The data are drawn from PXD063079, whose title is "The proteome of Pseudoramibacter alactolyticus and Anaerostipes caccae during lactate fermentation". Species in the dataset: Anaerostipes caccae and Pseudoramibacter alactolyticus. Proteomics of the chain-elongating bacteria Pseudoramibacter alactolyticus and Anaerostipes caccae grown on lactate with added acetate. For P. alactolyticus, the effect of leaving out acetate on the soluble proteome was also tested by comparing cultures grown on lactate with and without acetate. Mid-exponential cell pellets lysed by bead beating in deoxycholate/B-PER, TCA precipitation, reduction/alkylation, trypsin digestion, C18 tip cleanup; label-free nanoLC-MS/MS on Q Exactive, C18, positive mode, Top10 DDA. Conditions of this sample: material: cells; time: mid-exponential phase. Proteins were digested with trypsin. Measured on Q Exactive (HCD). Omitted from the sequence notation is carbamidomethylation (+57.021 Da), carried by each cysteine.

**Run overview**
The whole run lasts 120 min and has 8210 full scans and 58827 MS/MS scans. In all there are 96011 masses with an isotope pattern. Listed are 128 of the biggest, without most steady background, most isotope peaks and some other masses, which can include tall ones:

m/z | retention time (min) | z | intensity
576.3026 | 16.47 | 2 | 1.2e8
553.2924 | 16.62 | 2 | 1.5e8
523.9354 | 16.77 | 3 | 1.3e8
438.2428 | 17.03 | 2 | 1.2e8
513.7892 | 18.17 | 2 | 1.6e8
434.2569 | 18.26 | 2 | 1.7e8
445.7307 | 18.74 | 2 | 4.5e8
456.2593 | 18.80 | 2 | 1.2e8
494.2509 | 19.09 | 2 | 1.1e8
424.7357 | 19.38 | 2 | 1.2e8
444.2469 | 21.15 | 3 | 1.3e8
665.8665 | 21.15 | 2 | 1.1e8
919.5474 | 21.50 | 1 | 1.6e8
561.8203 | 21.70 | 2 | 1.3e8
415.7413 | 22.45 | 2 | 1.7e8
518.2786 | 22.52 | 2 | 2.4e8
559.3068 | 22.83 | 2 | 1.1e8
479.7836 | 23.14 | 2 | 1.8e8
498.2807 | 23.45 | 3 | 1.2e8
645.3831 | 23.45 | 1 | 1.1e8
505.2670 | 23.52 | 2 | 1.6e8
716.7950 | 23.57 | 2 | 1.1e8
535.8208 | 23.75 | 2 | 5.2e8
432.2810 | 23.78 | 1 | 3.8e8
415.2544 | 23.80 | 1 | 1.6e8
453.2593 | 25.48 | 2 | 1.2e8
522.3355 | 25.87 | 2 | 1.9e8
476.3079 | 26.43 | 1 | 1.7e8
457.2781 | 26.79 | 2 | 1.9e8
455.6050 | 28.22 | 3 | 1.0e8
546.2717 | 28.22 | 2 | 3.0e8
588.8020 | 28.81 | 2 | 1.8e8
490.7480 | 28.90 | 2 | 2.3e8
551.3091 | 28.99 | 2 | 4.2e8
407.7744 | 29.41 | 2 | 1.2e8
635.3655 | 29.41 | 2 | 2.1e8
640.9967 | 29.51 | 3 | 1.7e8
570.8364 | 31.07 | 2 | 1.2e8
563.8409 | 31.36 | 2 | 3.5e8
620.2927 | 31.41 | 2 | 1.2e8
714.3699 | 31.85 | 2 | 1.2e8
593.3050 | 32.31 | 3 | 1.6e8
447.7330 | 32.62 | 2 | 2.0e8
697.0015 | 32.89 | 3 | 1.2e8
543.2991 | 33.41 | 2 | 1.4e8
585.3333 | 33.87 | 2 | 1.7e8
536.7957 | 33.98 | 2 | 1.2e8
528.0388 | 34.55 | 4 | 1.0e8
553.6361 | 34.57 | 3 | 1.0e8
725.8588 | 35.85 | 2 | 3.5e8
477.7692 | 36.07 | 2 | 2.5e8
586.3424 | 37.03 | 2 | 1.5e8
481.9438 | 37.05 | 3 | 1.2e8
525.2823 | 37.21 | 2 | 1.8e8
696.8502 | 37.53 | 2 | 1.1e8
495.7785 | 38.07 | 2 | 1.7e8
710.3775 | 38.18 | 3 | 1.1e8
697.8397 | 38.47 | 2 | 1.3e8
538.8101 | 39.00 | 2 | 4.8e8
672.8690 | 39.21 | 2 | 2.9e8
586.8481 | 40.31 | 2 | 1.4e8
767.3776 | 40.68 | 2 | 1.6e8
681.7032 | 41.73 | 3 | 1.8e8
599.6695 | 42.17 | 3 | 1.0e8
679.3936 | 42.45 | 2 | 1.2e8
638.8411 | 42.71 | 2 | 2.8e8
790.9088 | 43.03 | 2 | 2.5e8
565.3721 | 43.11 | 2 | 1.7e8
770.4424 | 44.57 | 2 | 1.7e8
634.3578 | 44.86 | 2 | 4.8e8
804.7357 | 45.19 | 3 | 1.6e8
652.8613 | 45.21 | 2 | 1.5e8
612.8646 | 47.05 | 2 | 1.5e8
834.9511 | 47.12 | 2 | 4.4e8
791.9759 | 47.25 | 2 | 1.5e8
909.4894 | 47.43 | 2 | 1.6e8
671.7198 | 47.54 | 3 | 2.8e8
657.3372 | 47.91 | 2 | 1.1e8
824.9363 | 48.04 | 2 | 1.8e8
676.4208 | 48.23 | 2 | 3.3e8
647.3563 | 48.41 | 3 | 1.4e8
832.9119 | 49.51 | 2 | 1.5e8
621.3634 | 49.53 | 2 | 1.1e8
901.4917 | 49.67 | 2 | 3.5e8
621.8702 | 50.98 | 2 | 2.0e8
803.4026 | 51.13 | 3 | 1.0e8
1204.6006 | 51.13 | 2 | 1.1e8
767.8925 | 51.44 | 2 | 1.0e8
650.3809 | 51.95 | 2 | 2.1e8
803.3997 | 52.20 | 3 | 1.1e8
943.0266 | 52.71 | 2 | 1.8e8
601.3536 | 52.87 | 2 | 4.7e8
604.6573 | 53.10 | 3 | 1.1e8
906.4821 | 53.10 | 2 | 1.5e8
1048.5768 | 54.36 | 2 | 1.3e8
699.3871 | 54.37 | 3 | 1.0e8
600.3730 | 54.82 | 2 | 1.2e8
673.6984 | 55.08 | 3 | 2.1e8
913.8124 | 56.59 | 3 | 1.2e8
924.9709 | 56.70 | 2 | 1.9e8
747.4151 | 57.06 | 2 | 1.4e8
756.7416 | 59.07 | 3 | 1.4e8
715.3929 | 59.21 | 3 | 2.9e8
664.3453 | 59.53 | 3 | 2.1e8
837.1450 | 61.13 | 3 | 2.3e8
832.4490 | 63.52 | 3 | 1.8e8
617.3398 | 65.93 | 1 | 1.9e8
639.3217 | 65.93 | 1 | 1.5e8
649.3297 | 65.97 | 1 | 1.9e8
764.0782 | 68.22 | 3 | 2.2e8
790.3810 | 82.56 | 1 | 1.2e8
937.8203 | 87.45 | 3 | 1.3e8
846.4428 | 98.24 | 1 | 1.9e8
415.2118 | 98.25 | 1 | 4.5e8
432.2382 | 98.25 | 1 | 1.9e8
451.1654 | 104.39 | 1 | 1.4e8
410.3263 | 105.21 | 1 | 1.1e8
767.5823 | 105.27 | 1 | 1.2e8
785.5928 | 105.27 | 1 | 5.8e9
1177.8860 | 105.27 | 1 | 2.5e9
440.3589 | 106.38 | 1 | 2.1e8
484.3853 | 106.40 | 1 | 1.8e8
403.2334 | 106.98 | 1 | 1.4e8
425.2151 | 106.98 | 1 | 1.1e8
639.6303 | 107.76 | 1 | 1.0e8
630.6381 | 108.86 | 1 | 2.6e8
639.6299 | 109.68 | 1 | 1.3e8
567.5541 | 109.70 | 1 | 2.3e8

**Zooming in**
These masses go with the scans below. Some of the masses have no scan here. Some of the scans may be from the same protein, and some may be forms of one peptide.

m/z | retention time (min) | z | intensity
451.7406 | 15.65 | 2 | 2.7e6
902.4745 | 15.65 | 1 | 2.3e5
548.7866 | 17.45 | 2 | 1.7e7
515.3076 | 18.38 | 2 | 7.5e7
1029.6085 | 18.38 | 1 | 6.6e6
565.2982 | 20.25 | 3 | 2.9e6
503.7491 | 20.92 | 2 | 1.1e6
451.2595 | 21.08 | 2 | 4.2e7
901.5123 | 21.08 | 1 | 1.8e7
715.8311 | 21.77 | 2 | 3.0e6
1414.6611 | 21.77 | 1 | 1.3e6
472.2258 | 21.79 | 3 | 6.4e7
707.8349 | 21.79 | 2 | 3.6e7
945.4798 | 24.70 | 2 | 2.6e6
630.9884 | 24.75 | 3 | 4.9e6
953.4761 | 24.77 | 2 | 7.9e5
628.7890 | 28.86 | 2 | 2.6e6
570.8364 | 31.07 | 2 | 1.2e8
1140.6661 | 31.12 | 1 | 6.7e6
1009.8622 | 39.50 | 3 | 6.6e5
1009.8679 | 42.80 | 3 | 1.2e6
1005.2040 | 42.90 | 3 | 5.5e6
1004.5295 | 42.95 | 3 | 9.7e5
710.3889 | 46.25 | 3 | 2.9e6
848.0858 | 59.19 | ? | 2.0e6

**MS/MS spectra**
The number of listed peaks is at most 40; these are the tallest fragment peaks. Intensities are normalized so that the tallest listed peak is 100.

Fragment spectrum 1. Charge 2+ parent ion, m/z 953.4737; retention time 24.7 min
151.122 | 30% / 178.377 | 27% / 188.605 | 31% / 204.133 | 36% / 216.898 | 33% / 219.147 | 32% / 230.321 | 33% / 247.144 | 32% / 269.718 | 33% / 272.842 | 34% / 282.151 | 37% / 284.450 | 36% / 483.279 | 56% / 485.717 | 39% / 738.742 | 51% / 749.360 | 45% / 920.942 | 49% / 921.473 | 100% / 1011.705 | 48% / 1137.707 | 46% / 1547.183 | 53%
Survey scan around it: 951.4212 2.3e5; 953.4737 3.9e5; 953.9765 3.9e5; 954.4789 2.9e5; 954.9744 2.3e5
Leading candidate: FVVHESGKQEDM(ox)VSLGK - low
Protein: Uncharacterized protein (ANACAC_01344, B0MCQ2, Anaerostipes caccae), if the peptide is right
Annotation: y2 at 204.133 | b2 at 247.144 | b4 at 483.279 | a2 at 219.147 | p-64^2+ at 921.473

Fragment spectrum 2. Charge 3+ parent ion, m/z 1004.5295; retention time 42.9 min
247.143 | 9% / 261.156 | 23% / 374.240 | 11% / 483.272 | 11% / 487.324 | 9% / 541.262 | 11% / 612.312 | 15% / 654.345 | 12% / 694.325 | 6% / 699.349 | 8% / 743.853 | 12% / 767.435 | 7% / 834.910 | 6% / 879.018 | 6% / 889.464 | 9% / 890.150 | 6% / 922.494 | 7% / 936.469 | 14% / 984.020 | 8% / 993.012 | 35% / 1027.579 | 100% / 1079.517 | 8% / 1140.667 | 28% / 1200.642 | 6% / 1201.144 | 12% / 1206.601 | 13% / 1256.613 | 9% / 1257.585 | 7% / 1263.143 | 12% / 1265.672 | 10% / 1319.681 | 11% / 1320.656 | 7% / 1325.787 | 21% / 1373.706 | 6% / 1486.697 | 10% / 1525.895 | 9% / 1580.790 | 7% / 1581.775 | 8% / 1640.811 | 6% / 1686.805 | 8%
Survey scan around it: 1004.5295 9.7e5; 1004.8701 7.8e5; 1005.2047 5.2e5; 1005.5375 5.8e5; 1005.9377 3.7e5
Leading candidate: FVVHESGKQEDMVSLGKLPSGGELLINK - high
Protein: Uncharacterized protein (ANACAC_01344, B0MCQ2, Anaerostipes caccae)
Annotation: y2 at 261.156 | y3 at 374.240 | y4 at 487.324 | y10 at 1027.579 | y11 at 1140.667 | y13 at 1325.787 | y15 at 1525.895 | y23^2+ at 1200.642 | y25^3+ at 889.464 | y26^3+ at 922.494 | b2 at 247.143 | b4 at 483.272 | b5 at 612.312 | b6 at 699.349 | b12^2+ at 694.325 | b13 at 1486.697 | b13^2+ at 743.853 | b15 at 1686.805 | b17^2+ at 936.469 | b18^2+ at 993.012 | b23^2+ at 1206.601 | b24^2+ at 1263.143 | b25^2+ at 1319.681 | b15-18^2+ at 834.910 | internal PSGGEL at 541.262 | y23^2+ M+1 at 1201.144

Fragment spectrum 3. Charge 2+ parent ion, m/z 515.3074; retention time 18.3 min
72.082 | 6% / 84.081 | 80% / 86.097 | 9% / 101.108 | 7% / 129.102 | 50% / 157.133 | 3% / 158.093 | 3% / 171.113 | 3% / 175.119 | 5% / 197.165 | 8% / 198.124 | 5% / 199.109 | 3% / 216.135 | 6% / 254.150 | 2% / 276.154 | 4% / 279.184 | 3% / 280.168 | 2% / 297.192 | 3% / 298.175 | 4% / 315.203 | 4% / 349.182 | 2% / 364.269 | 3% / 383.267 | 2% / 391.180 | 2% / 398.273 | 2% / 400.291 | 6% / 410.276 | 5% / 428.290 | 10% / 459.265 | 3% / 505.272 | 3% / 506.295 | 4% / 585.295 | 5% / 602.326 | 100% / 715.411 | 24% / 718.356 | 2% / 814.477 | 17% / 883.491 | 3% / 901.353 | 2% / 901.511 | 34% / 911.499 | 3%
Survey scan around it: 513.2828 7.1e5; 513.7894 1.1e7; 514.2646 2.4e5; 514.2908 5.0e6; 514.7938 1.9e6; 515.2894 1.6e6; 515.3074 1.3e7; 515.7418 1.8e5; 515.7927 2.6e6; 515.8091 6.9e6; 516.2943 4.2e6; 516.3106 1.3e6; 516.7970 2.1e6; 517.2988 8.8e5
Leading candidate: KSVLPGVSSR - very high
Protein: Uncharacterized protein (ANACAC_01344, B0MCQ2, Anaerostipes caccae)
Annotation: y1 at 175.119 | y3 at 349.182 | y5 at 505.272 | y6 at 602.326 | y7 at 715.411 | y8 at 814.477 | y9 at 901.511 | b2 at 216.135 | b3 at 315.203 | b4 at 428.290 | y1-17 at 158.093 | y6-17 at 585.295 | b2-18 at 198.124 | b2-17 at 199.109 | b3-18 at 297.192 | b3-17 at 298.175 | b4-18 at 410.276 | a1 at 101.108 | a4 at 400.291 | internal PGV at 254.150 | immonium V at 72.082 | immonium K-17 at 84.081 | immonium L/I at 86.097

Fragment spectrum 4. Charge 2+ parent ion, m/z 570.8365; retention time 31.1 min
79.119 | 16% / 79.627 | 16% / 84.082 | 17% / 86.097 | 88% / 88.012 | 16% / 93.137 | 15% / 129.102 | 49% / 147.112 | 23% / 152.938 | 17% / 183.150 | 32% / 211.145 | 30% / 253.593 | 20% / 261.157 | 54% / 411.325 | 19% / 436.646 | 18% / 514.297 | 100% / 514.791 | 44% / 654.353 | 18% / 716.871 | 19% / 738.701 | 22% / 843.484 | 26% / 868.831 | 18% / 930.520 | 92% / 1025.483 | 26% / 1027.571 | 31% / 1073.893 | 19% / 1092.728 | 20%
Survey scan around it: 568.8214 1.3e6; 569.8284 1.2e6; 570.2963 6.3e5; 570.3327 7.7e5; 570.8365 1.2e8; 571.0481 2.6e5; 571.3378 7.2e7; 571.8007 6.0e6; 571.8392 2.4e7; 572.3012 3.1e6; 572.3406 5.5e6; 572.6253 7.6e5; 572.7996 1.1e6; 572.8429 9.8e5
Leading candidate: LPSGGELLINK - very high
Protein: Uncharacterized protein (ANACAC_01344, B0MCQ2, Anaerostipes caccae)
Annotation: y1 at 147.112 | y2 at 261.157 | y8 at 843.484 | y9 at 930.520 | y10 at 1027.571 | y10^2+ at 514.297 | b2 at 211.145 | b7 at 654.353 | y1-18 at 129.102 | a2 at 183.150 | immonium K-17 at 84.082 | immonium L/I at 86.097

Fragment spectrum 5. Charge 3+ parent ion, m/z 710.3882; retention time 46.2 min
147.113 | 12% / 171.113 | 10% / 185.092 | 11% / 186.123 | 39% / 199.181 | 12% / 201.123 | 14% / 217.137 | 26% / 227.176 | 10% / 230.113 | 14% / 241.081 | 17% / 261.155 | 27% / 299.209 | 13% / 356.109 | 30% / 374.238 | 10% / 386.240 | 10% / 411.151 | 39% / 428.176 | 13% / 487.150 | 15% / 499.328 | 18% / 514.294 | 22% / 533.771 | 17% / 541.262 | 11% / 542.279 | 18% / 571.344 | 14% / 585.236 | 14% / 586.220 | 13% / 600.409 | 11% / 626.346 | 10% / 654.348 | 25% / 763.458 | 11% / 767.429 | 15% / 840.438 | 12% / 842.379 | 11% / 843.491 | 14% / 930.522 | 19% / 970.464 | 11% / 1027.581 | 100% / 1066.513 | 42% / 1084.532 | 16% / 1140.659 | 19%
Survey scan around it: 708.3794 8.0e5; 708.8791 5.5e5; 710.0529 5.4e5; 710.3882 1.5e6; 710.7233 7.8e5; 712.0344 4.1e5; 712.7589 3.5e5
Leading candidate: QEDMVSLGKLPSGGELLINK as its M+1 isotope - high
Protein: Uncharacterized protein (ANACAC_01344, B0MCQ2, Anaerostipes caccae)
Annotation: y1 at 147.113 | y2 at 261.155 | y3 at 374.238 | y5 at 600.409 | y8 at 843.491 | y9 at 930.522 | y10 at 1027.581 | y10^2+ at 514.294 | y11 at 1140.659 | y15^2+ at 763.458 | b2-17 at 241.081 | b3-17 at 356.109 | b4-17 at 487.150 | b5-18 at 585.236 | b5-17 at 586.220 | b8-18 at 842.379 | b9-18 at 970.464 | b10-17 at 1084.532 | b10-18^2+ at 542.279 | a2 at 230.113 | internal LG at 171.113 | internal PS at 185.092 | internal GK at 186.123 | internal LL-28 at 199.181 | internal SL at 201.123 | internal LL at 227.176 | internal LGK at 299.209 | internal SLGK at 386.240 | internal PSGGE at 428.176 | internal PSGGEL at 541.262

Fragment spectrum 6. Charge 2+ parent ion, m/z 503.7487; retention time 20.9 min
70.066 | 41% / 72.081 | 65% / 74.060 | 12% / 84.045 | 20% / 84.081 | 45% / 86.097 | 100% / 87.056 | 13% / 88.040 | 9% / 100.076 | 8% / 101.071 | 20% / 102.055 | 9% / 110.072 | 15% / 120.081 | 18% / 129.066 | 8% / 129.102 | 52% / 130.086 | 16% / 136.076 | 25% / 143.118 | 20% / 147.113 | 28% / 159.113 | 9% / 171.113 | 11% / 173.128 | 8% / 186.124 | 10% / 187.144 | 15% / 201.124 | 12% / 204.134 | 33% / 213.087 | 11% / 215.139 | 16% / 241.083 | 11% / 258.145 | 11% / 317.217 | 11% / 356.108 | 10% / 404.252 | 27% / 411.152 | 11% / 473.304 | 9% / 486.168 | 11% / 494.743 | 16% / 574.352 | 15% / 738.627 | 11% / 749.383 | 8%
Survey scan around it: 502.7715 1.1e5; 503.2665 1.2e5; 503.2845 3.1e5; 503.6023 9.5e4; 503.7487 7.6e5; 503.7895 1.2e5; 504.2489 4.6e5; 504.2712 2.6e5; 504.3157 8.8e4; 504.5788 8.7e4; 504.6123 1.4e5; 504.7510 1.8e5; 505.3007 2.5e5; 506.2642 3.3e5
Leading candidate: QEDMVSLGK - very high
Protein: Uncharacterized protein (ANACAC_01344, B0MCQ2, Anaerostipes caccae)
Annotation: y1 at 147.113 | y2 at 204.134 | y3 at 317.217 | y4 at 404.252 | y7 at 749.383 | y1-18 at 129.102 | y1-17 at 130.086 | y2-18 at 186.124 | b2-17 at 241.083 | b3-17 at 356.108 | b4-18 at 486.168 | a1 at 101.071 | p-18^2+ at 494.743 | internal LG-28 at 143.118 | internal LG at 171.113 | internal SL-28 at 173.128 | internal SL at 201.124 | internal SLG at 258.145 | immonium V at 72.081 | immonium E-18 at 84.045 | immonium K-17 at 84.081 | immonium L/I at 86.097 | immonium D at 88.040 | immonium E at 102.055

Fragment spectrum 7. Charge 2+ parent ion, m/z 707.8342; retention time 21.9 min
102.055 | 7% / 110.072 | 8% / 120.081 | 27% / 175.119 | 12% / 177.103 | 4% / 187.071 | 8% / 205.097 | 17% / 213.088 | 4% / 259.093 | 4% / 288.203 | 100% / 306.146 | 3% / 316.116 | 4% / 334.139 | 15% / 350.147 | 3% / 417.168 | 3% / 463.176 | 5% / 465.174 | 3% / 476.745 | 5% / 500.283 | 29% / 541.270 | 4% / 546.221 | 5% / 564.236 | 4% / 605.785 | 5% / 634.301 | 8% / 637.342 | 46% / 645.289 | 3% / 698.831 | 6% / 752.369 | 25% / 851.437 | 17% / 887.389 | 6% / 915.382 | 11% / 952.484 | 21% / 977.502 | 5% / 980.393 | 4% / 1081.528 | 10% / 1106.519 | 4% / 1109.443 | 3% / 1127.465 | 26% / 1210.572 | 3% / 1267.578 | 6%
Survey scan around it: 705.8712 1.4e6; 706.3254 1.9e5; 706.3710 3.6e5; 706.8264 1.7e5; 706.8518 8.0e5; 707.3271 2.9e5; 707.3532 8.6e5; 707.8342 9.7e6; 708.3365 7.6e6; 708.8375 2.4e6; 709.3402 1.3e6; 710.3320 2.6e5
Leading candidate: FGEETVDHPDIR - very high
Protein: Uncharacterized protein (ANACAC_01344, B0MCQ2, Anaerostipes caccae)
Annotation: y1 at 175.119 | y2 at 288.203 | y4 at 500.283 | y5 at 637.342 | y6 at 752.369 | y7 at 851.437 | y8 at 952.484 | y8^2+ at 476.745 | y9 at 1081.528 | y9^2+ at 541.270 | y10 at 1210.572 | y10^2+ at 605.785 | y11^2+ at 634.301 | b2 at 205.097 | b3 at 334.139 | b8 at 915.382 | b10 at 1127.465 | b5-18 at 546.221 | b6-18 at 645.289 | b10-18 at 1109.443 | a2 at 177.103 | a3 at 306.146 | a8 at 887.389 | p-18^2+ at 698.831 | internal GE at 187.071 | internal PD at 213.088 | internal EE at 259.093 | internal GEE at 316.116 | internal DHP at 350.147 | internal DHPD at 465.174 | immonium E at 102.055 | immonium H at 110.072 | immonium F at 120.081

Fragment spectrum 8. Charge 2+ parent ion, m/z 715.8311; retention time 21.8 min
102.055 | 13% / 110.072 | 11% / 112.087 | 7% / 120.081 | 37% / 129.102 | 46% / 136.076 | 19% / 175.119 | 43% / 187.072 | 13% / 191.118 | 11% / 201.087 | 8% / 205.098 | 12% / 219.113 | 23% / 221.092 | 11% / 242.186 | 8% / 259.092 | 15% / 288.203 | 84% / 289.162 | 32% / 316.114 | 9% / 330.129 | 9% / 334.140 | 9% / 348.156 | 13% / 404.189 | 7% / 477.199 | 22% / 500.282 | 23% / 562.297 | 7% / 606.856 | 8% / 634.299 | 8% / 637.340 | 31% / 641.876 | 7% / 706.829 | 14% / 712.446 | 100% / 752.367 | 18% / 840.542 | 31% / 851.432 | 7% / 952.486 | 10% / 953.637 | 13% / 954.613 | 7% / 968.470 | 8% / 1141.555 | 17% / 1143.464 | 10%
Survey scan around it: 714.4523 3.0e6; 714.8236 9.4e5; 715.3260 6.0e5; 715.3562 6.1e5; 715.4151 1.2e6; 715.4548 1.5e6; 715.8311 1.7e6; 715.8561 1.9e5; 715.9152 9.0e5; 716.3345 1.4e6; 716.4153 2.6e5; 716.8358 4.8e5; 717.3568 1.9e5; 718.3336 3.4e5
Leading candidate: unassigned

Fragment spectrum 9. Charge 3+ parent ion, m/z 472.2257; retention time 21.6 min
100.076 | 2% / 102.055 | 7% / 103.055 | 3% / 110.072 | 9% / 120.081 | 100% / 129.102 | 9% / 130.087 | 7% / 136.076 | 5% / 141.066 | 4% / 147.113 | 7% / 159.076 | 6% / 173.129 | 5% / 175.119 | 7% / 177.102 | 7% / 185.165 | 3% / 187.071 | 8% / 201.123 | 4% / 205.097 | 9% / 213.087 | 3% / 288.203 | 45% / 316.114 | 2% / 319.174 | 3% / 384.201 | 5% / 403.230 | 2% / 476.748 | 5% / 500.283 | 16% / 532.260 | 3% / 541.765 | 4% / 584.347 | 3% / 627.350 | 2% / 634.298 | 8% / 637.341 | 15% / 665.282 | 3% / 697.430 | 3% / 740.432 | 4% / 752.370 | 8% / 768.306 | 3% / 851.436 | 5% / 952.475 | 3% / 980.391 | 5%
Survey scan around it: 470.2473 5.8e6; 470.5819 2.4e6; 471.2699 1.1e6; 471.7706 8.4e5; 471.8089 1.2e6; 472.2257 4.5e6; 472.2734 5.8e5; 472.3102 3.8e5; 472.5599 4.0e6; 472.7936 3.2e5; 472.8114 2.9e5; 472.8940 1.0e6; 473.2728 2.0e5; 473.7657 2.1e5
The same neutral mass as scan 7, at another charge and at about the same time. Shared peaks include that scan's y1, y2, y4, y5, y6, y7, y8^2+ and y11^2+.
Leading candidate: FGEETVDHPDIR - very high
Protein: Uncharacterized protein (ANACAC_01344, B0MCQ2, Anaerostipes caccae)
Annotation: y1 at 175.119 | y2 at 288.203 | y3 at 403.230 | y4 at 500.283 | y5 at 637.341 | y5^2+ at 319.174 | y6 at 752.370 | y7 at 851.436 | y8^2+ at 476.748 | y11^2+ at 634.298 | b2 at 205.097 | y9-18^2+ at 532.260 | a2 at 177.102 | internal GE-28 at 159.076 | internal TV-28 at 173.129 | internal GE at 187.071 | internal TV at 201.123 | internal PD at 213.087 | internal GEE at 316.114 | immonium E at 102.055 | immonium H at 110.072 | immonium F at 120.081

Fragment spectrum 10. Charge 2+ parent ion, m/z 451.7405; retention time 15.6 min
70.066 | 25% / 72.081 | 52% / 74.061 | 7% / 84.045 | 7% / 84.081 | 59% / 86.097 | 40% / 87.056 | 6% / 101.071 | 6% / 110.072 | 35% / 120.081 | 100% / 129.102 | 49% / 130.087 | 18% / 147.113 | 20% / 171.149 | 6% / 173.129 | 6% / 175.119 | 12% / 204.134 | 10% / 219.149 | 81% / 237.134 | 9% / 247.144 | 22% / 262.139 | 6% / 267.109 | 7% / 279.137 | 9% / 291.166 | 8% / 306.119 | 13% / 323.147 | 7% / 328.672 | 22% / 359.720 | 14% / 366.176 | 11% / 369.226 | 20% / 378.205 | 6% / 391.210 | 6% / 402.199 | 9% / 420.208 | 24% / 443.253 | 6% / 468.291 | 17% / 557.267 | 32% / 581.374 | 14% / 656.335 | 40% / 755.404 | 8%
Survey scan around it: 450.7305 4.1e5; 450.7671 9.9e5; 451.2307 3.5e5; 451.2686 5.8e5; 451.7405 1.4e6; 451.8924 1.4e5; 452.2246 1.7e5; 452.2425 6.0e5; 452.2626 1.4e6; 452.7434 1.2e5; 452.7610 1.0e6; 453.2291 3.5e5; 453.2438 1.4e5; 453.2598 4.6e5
Leading candidate: FVVHESGK - very high
Protein: Uncharacterized protein (ANACAC_01344, B0MCQ2, Anaerostipes caccae)
Annotation: y1 at 147.113 | y2 at 204.134 | y3 at 291.166 | y4 at 420.208 | y5 at 557.267 | y5^2+ at 279.137 | y6 at 656.335 | y6^2+ at 328.672 | y7 at 755.404 | y7^2+ at 378.205 | b2 at 247.144 | y1-18 at 129.102 | y1-17 at 130.087 | y4-18 at 402.199 | a2 at 219.149 | internal VH at 237.134 | internal HE at 267.109 | internal VHE at 366.176 | immonium V at 72.081 | immonium E-18 at 84.045 | immonium K-17 at 84.081 | immonium H at 110.072 | immonium F at 120.081
Likely interfering peptide: QGHIVPPR/2 at m/z 452.26, with y1 at 175.119 | b3 at 323.147 | y3 at 369.226 | y4 at 468.291 | y5 at 581.374

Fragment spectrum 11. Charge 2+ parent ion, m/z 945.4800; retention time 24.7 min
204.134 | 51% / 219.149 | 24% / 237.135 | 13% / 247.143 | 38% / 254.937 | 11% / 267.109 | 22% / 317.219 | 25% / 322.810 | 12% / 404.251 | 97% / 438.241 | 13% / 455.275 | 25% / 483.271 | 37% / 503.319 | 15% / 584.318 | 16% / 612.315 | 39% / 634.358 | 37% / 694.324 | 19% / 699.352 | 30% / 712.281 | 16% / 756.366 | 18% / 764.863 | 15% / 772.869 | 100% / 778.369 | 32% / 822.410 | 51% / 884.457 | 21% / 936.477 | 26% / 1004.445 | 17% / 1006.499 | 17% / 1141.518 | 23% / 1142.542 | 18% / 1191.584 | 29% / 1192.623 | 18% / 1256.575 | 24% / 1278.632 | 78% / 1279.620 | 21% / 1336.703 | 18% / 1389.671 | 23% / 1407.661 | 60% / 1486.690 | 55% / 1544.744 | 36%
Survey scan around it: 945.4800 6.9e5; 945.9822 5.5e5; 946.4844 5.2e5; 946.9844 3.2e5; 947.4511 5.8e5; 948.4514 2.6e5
Against scan 6, the neutral mass is about 883.46 Da heavier. The peaks in common include that scan's y2, y3 and y4.
Leading candidate: FVVHESGKQEDMVSLGK - very high
Protein: Uncharacterized protein (ANACAC_01344, B0MCQ2, Anaerostipes caccae)
Annotation: y2 at 204.134 | y3 at 317.219 | y4 at 404.251 | y5 at 503.319 | y6 at 634.358 | y9 at 1006.499 | y11 at 1191.584 | y12 at 1278.632 | y13 at 1407.661 | y14 at 1544.744 | y14^2+ at 772.869 | y15^2+ at 822.410 | b2 at 247.143 | b4 at 483.271 | b5 at 612.315 | b6 at 699.352 | b7 at 756.366 | b8 at 884.457 | b11 at 1256.575 | b12^2+ at 694.324 | b13 at 1486.690 | y13-18 at 1389.671 | b14-18^2+ at 778.369 | a2 at 219.149 | a4 at 455.275 | a5 at 584.318 | p-18^2+ at 936.477 | internal VH at 237.135 | internal HE at 267.109

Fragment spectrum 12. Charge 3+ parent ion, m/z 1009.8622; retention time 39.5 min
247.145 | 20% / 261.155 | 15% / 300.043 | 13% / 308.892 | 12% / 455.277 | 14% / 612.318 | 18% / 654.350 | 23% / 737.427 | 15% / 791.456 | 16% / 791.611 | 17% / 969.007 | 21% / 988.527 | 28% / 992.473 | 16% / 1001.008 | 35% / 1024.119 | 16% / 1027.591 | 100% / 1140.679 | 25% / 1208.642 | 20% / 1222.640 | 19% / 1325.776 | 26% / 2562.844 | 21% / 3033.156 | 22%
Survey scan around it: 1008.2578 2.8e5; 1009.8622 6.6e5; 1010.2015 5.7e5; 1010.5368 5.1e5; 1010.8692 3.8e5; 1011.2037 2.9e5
Compared with scan 2, this peptide measures about 16.00 Da heavier. Shared peaks include scan 2's b2, b5, y2, y10, y11 and y13. Shifted by that mass, divided by the ion's charge: scan 2's b18^2+ to 1001.008, y23^2+ to 1208.642.
Leading candidate: FVVHESGKQEDM(ox)VSLGKLPSGGELLINK - low
Protein: Uncharacterized protein (ANACAC_01344, B0MCQ2, Anaerostipes caccae), if the peptide is right
Annotation: y2 at 261.155 | y10 at 1027.591 | y11 at 1140.679 | y13 at 1325.776 | y23^2+ at 1208.642 | b2 at 247.145 | b5 at 612.318 | b18^2+ at 1001.008

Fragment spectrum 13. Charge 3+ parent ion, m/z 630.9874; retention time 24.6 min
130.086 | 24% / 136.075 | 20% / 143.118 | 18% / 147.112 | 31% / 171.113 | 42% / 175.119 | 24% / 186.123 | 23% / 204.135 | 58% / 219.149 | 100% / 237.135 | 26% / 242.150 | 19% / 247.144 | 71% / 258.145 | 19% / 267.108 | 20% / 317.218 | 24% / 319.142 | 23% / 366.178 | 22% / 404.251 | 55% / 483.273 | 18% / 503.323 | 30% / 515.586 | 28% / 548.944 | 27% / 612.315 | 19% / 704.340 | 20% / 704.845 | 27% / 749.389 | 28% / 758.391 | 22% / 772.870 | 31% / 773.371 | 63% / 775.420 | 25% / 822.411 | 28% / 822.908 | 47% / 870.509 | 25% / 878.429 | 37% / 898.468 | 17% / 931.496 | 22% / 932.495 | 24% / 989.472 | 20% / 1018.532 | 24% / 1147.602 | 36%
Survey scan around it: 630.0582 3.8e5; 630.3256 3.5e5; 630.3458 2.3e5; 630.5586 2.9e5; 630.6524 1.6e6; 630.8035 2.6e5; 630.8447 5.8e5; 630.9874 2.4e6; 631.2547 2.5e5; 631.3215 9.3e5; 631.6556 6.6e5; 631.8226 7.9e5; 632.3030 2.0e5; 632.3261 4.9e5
Leading candidate: FVVHESGKQEDMVSLGK as its M+1 isotope - very high
Protein: Uncharacterized protein (ANACAC_01344, B0MCQ2, Anaerostipes caccae)
Annotation: y1 at 147.112 | y2 at 204.135 | y3 at 317.218 | y4 at 404.251 | y5 at 503.323 | y7 at 749.389 | y8 at 878.429 | y13^2+ at 704.340 | y14^2+ at 772.870 | y14^3+ at 515.586 | y15^2+ at 822.411 | b2 at 247.144 | b4 at 483.273 | b5 at 612.315 | y1-17 at 130.086 | y2-18 at 186.123 | y9-17 at 989.472 | a2 at 219.149 | internal LG-28 at 143.118 | internal LG at 171.113 | internal VH at 237.135 | internal SLG at 258.145 | internal HE at 267.108 | internal VHE at 366.178 | y13^2+ M+1 at 704.845 | y14^2+ M+1 at 773.371 | y15^2+ M+1 at 822.908

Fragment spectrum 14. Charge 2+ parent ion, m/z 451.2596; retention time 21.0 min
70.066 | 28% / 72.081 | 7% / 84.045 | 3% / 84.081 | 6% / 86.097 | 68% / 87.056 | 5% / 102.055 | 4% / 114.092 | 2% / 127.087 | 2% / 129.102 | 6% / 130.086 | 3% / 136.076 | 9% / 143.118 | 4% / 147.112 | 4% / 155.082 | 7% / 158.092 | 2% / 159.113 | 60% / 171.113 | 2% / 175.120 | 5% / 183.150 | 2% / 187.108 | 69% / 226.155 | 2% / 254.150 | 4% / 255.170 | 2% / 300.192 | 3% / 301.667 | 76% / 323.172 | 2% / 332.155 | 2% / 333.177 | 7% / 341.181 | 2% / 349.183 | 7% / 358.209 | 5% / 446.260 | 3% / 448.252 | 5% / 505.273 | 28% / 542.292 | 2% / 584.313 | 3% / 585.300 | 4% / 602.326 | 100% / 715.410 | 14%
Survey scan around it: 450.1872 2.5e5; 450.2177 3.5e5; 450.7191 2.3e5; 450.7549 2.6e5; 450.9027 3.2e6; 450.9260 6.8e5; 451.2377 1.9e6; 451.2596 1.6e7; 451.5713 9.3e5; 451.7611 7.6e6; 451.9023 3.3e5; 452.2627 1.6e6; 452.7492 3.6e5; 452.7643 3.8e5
Relative to scan 3, the neutral mass is about 128.10 Da lighter. Recurring here: that scan's y1, y3, y5, y6 and y7. Moved by the same mass: scan 3's b3 to 187.108 (b2 here), b4 to 300.192 (b3 here).
Leading candidate: SVLPGVSSR - very high
Protein: Uncharacterized protein (ANACAC_01344, B0MCQ2, Anaerostipes caccae)
Annotation: y1 at 175.120 | y3 at 349.183 | y4 at 448.252 | y5 at 505.273 | y6 at 602.326 | y6^2+ at 301.667 | y7 at 715.410 | y7^2+ at 358.209 | b2 at 187.108 | b3 at 300.192 | y1-17 at 158.092 | y3-17 at 332.155 | y6-18 at 584.313 | y6-17 at 585.300 | a2 at 159.113 | internal PG-28 at 127.087 | internal PG at 155.082 | internal PGV at 254.150 | internal PGVS at 341.181 | immonium P at 70.066 | immonium V at 72.081 | immonium L/I at 86.097

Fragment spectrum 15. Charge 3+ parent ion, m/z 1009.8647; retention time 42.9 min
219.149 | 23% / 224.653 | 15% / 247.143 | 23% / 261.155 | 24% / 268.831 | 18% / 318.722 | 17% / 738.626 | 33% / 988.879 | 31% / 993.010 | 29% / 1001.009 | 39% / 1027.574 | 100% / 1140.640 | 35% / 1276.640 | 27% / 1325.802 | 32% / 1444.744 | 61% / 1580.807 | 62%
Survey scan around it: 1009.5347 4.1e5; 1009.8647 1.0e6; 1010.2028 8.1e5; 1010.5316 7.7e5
Compared with scan 2, the neutral mass is about 16.01 Da heavier. The peaks in common include that scan's b2, y2 and y10. Shifted by that mass, divided by the ion's charge: scan 2's b18^2+ to 1001.009.
Leading candidate: FVVHESGKQEDM(ox)VSLGKLPSGGELLINK - low
Protein: Uncharacterized protein (ANACAC_01344, B0MCQ2, Anaerostipes caccae), if the peptide is right
Annotation: y2 at 261.155 | y10 at 1027.574 | b2 at 247.143 | b18^2+ at 1001.009 | a2 at 219.149

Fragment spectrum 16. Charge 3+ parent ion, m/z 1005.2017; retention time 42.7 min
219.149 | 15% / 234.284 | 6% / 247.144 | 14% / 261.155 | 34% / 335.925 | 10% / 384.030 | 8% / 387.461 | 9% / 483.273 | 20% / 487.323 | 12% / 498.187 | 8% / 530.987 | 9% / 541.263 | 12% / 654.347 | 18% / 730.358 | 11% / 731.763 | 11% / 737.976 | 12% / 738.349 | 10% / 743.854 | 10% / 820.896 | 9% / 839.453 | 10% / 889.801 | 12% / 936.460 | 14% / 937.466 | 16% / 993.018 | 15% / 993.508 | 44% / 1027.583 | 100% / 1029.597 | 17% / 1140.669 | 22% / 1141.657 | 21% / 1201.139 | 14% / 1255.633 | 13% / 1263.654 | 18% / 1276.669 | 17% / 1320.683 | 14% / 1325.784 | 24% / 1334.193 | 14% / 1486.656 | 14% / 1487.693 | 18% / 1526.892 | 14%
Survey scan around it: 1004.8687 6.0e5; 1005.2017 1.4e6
Leading candidate: FVVHESGKQ(deam)EDMVSLGKLPSGGELLINK as its M+1 isotope - low; FVVHESGKQEDMVSLGKLPSGGELLINK as its M+2 isotope - very low
Protein: Uncharacterized protein (ANACAC_01344, B0MCQ2, Anaerostipes caccae)
Annotation, taking the likeliest candidate: y2 at 261.155 | y4 at 487.323 | y10 at 1027.583 | y11 at 1140.669 | y13 at 1325.784 | y23^2+ at 1201.139 | y25^2+ at 1334.193 | y25^3+ at 889.801 | b2 at 247.144 | b4 at 483.273 | b13 at 1487.693 | b18^2+ at 993.508 | a2 at 219.149 | internal PSGGEL at 541.263

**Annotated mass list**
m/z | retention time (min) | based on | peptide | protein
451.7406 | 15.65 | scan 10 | FVVHESGK | Uncharacterized protein (B0MCQ2)
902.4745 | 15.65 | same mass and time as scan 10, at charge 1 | FVVHESGK | Uncharacterized protein (B0MCQ2)
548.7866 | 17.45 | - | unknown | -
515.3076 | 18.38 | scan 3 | KSVLPGVSSR | Uncharacterized protein (B0MCQ2)
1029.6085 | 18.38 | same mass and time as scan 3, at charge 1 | KSVLPGVSSR | Uncharacterized protein (B0MCQ2)
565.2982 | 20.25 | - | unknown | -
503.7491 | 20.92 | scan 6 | QEDMVSLGK | Uncharacterized protein (B0MCQ2)
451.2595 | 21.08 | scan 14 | SVLPGVSSR | Uncharacterized protein (B0MCQ2)
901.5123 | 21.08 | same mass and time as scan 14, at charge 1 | SVLPGVSSR | Uncharacterized protein (B0MCQ2)
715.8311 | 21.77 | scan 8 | unknown | -
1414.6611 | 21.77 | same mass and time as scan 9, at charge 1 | FGEETVDHPDIR | Uncharacterized protein (B0MCQ2)
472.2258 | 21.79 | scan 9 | FGEETVDHPDIR | Uncharacterized protein (B0MCQ2)
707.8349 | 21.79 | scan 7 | FGEETVDHPDIR | Uncharacterized protein (B0MCQ2)
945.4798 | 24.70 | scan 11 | FVVHESGKQEDMVSLGK | Uncharacterized protein (B0MCQ2)
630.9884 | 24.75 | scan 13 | FVVHESGKQEDMVSLGK as its M+1 isotope | Uncharacterized protein (B0MCQ2)
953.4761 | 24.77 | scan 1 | FVVHESGKQEDM(ox)VSLGK (uncertain) | Uncharacterized protein (B0MCQ2), if the peptide is right
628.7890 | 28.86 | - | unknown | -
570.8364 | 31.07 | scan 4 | LPSGGELLINK | Uncharacterized protein (B0MCQ2)
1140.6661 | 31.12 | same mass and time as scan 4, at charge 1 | LPSGGELLINK | Uncharacterized protein (B0MCQ2)
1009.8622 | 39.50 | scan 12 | FVVHESGKQEDM(ox)VSLGKLPSGGELLINK (uncertain) | Uncharacterized protein (B0MCQ2), if the peptide is right
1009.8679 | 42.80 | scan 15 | FVVHESGKQEDM(ox)VSLGKLPSGGELLINK (uncertain) | Uncharacterized protein (B0MCQ2), if the peptide is right
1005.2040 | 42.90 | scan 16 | FVVHESGKQ(deam)EDMVSLGKLPSGGELLINK as its M+1 isotope (uncertain) | Uncharacterized protein (B0MCQ2)
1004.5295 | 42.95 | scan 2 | FVVHESGKQEDMVSLGKLPSGGELLINK | Uncharacterized protein (B0MCQ2)
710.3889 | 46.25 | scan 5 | QEDMVSLGKLPSGGELLINK as its M+1 isotope | Uncharacterized protein (B0MCQ2)
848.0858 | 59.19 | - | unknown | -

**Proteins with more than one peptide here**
- Scans 2, 3, 4, 5, 6, 7, 9, 10, 11, 13, 14 and 16: 9 peptides of Uncharacterized protein (ANACAC_01344, B0MCQ2, Anaerostipes caccae). These scans cover residues 120-159 and 186-195 of its 429 residues. Scans 1, 12 and 15 may belong here too.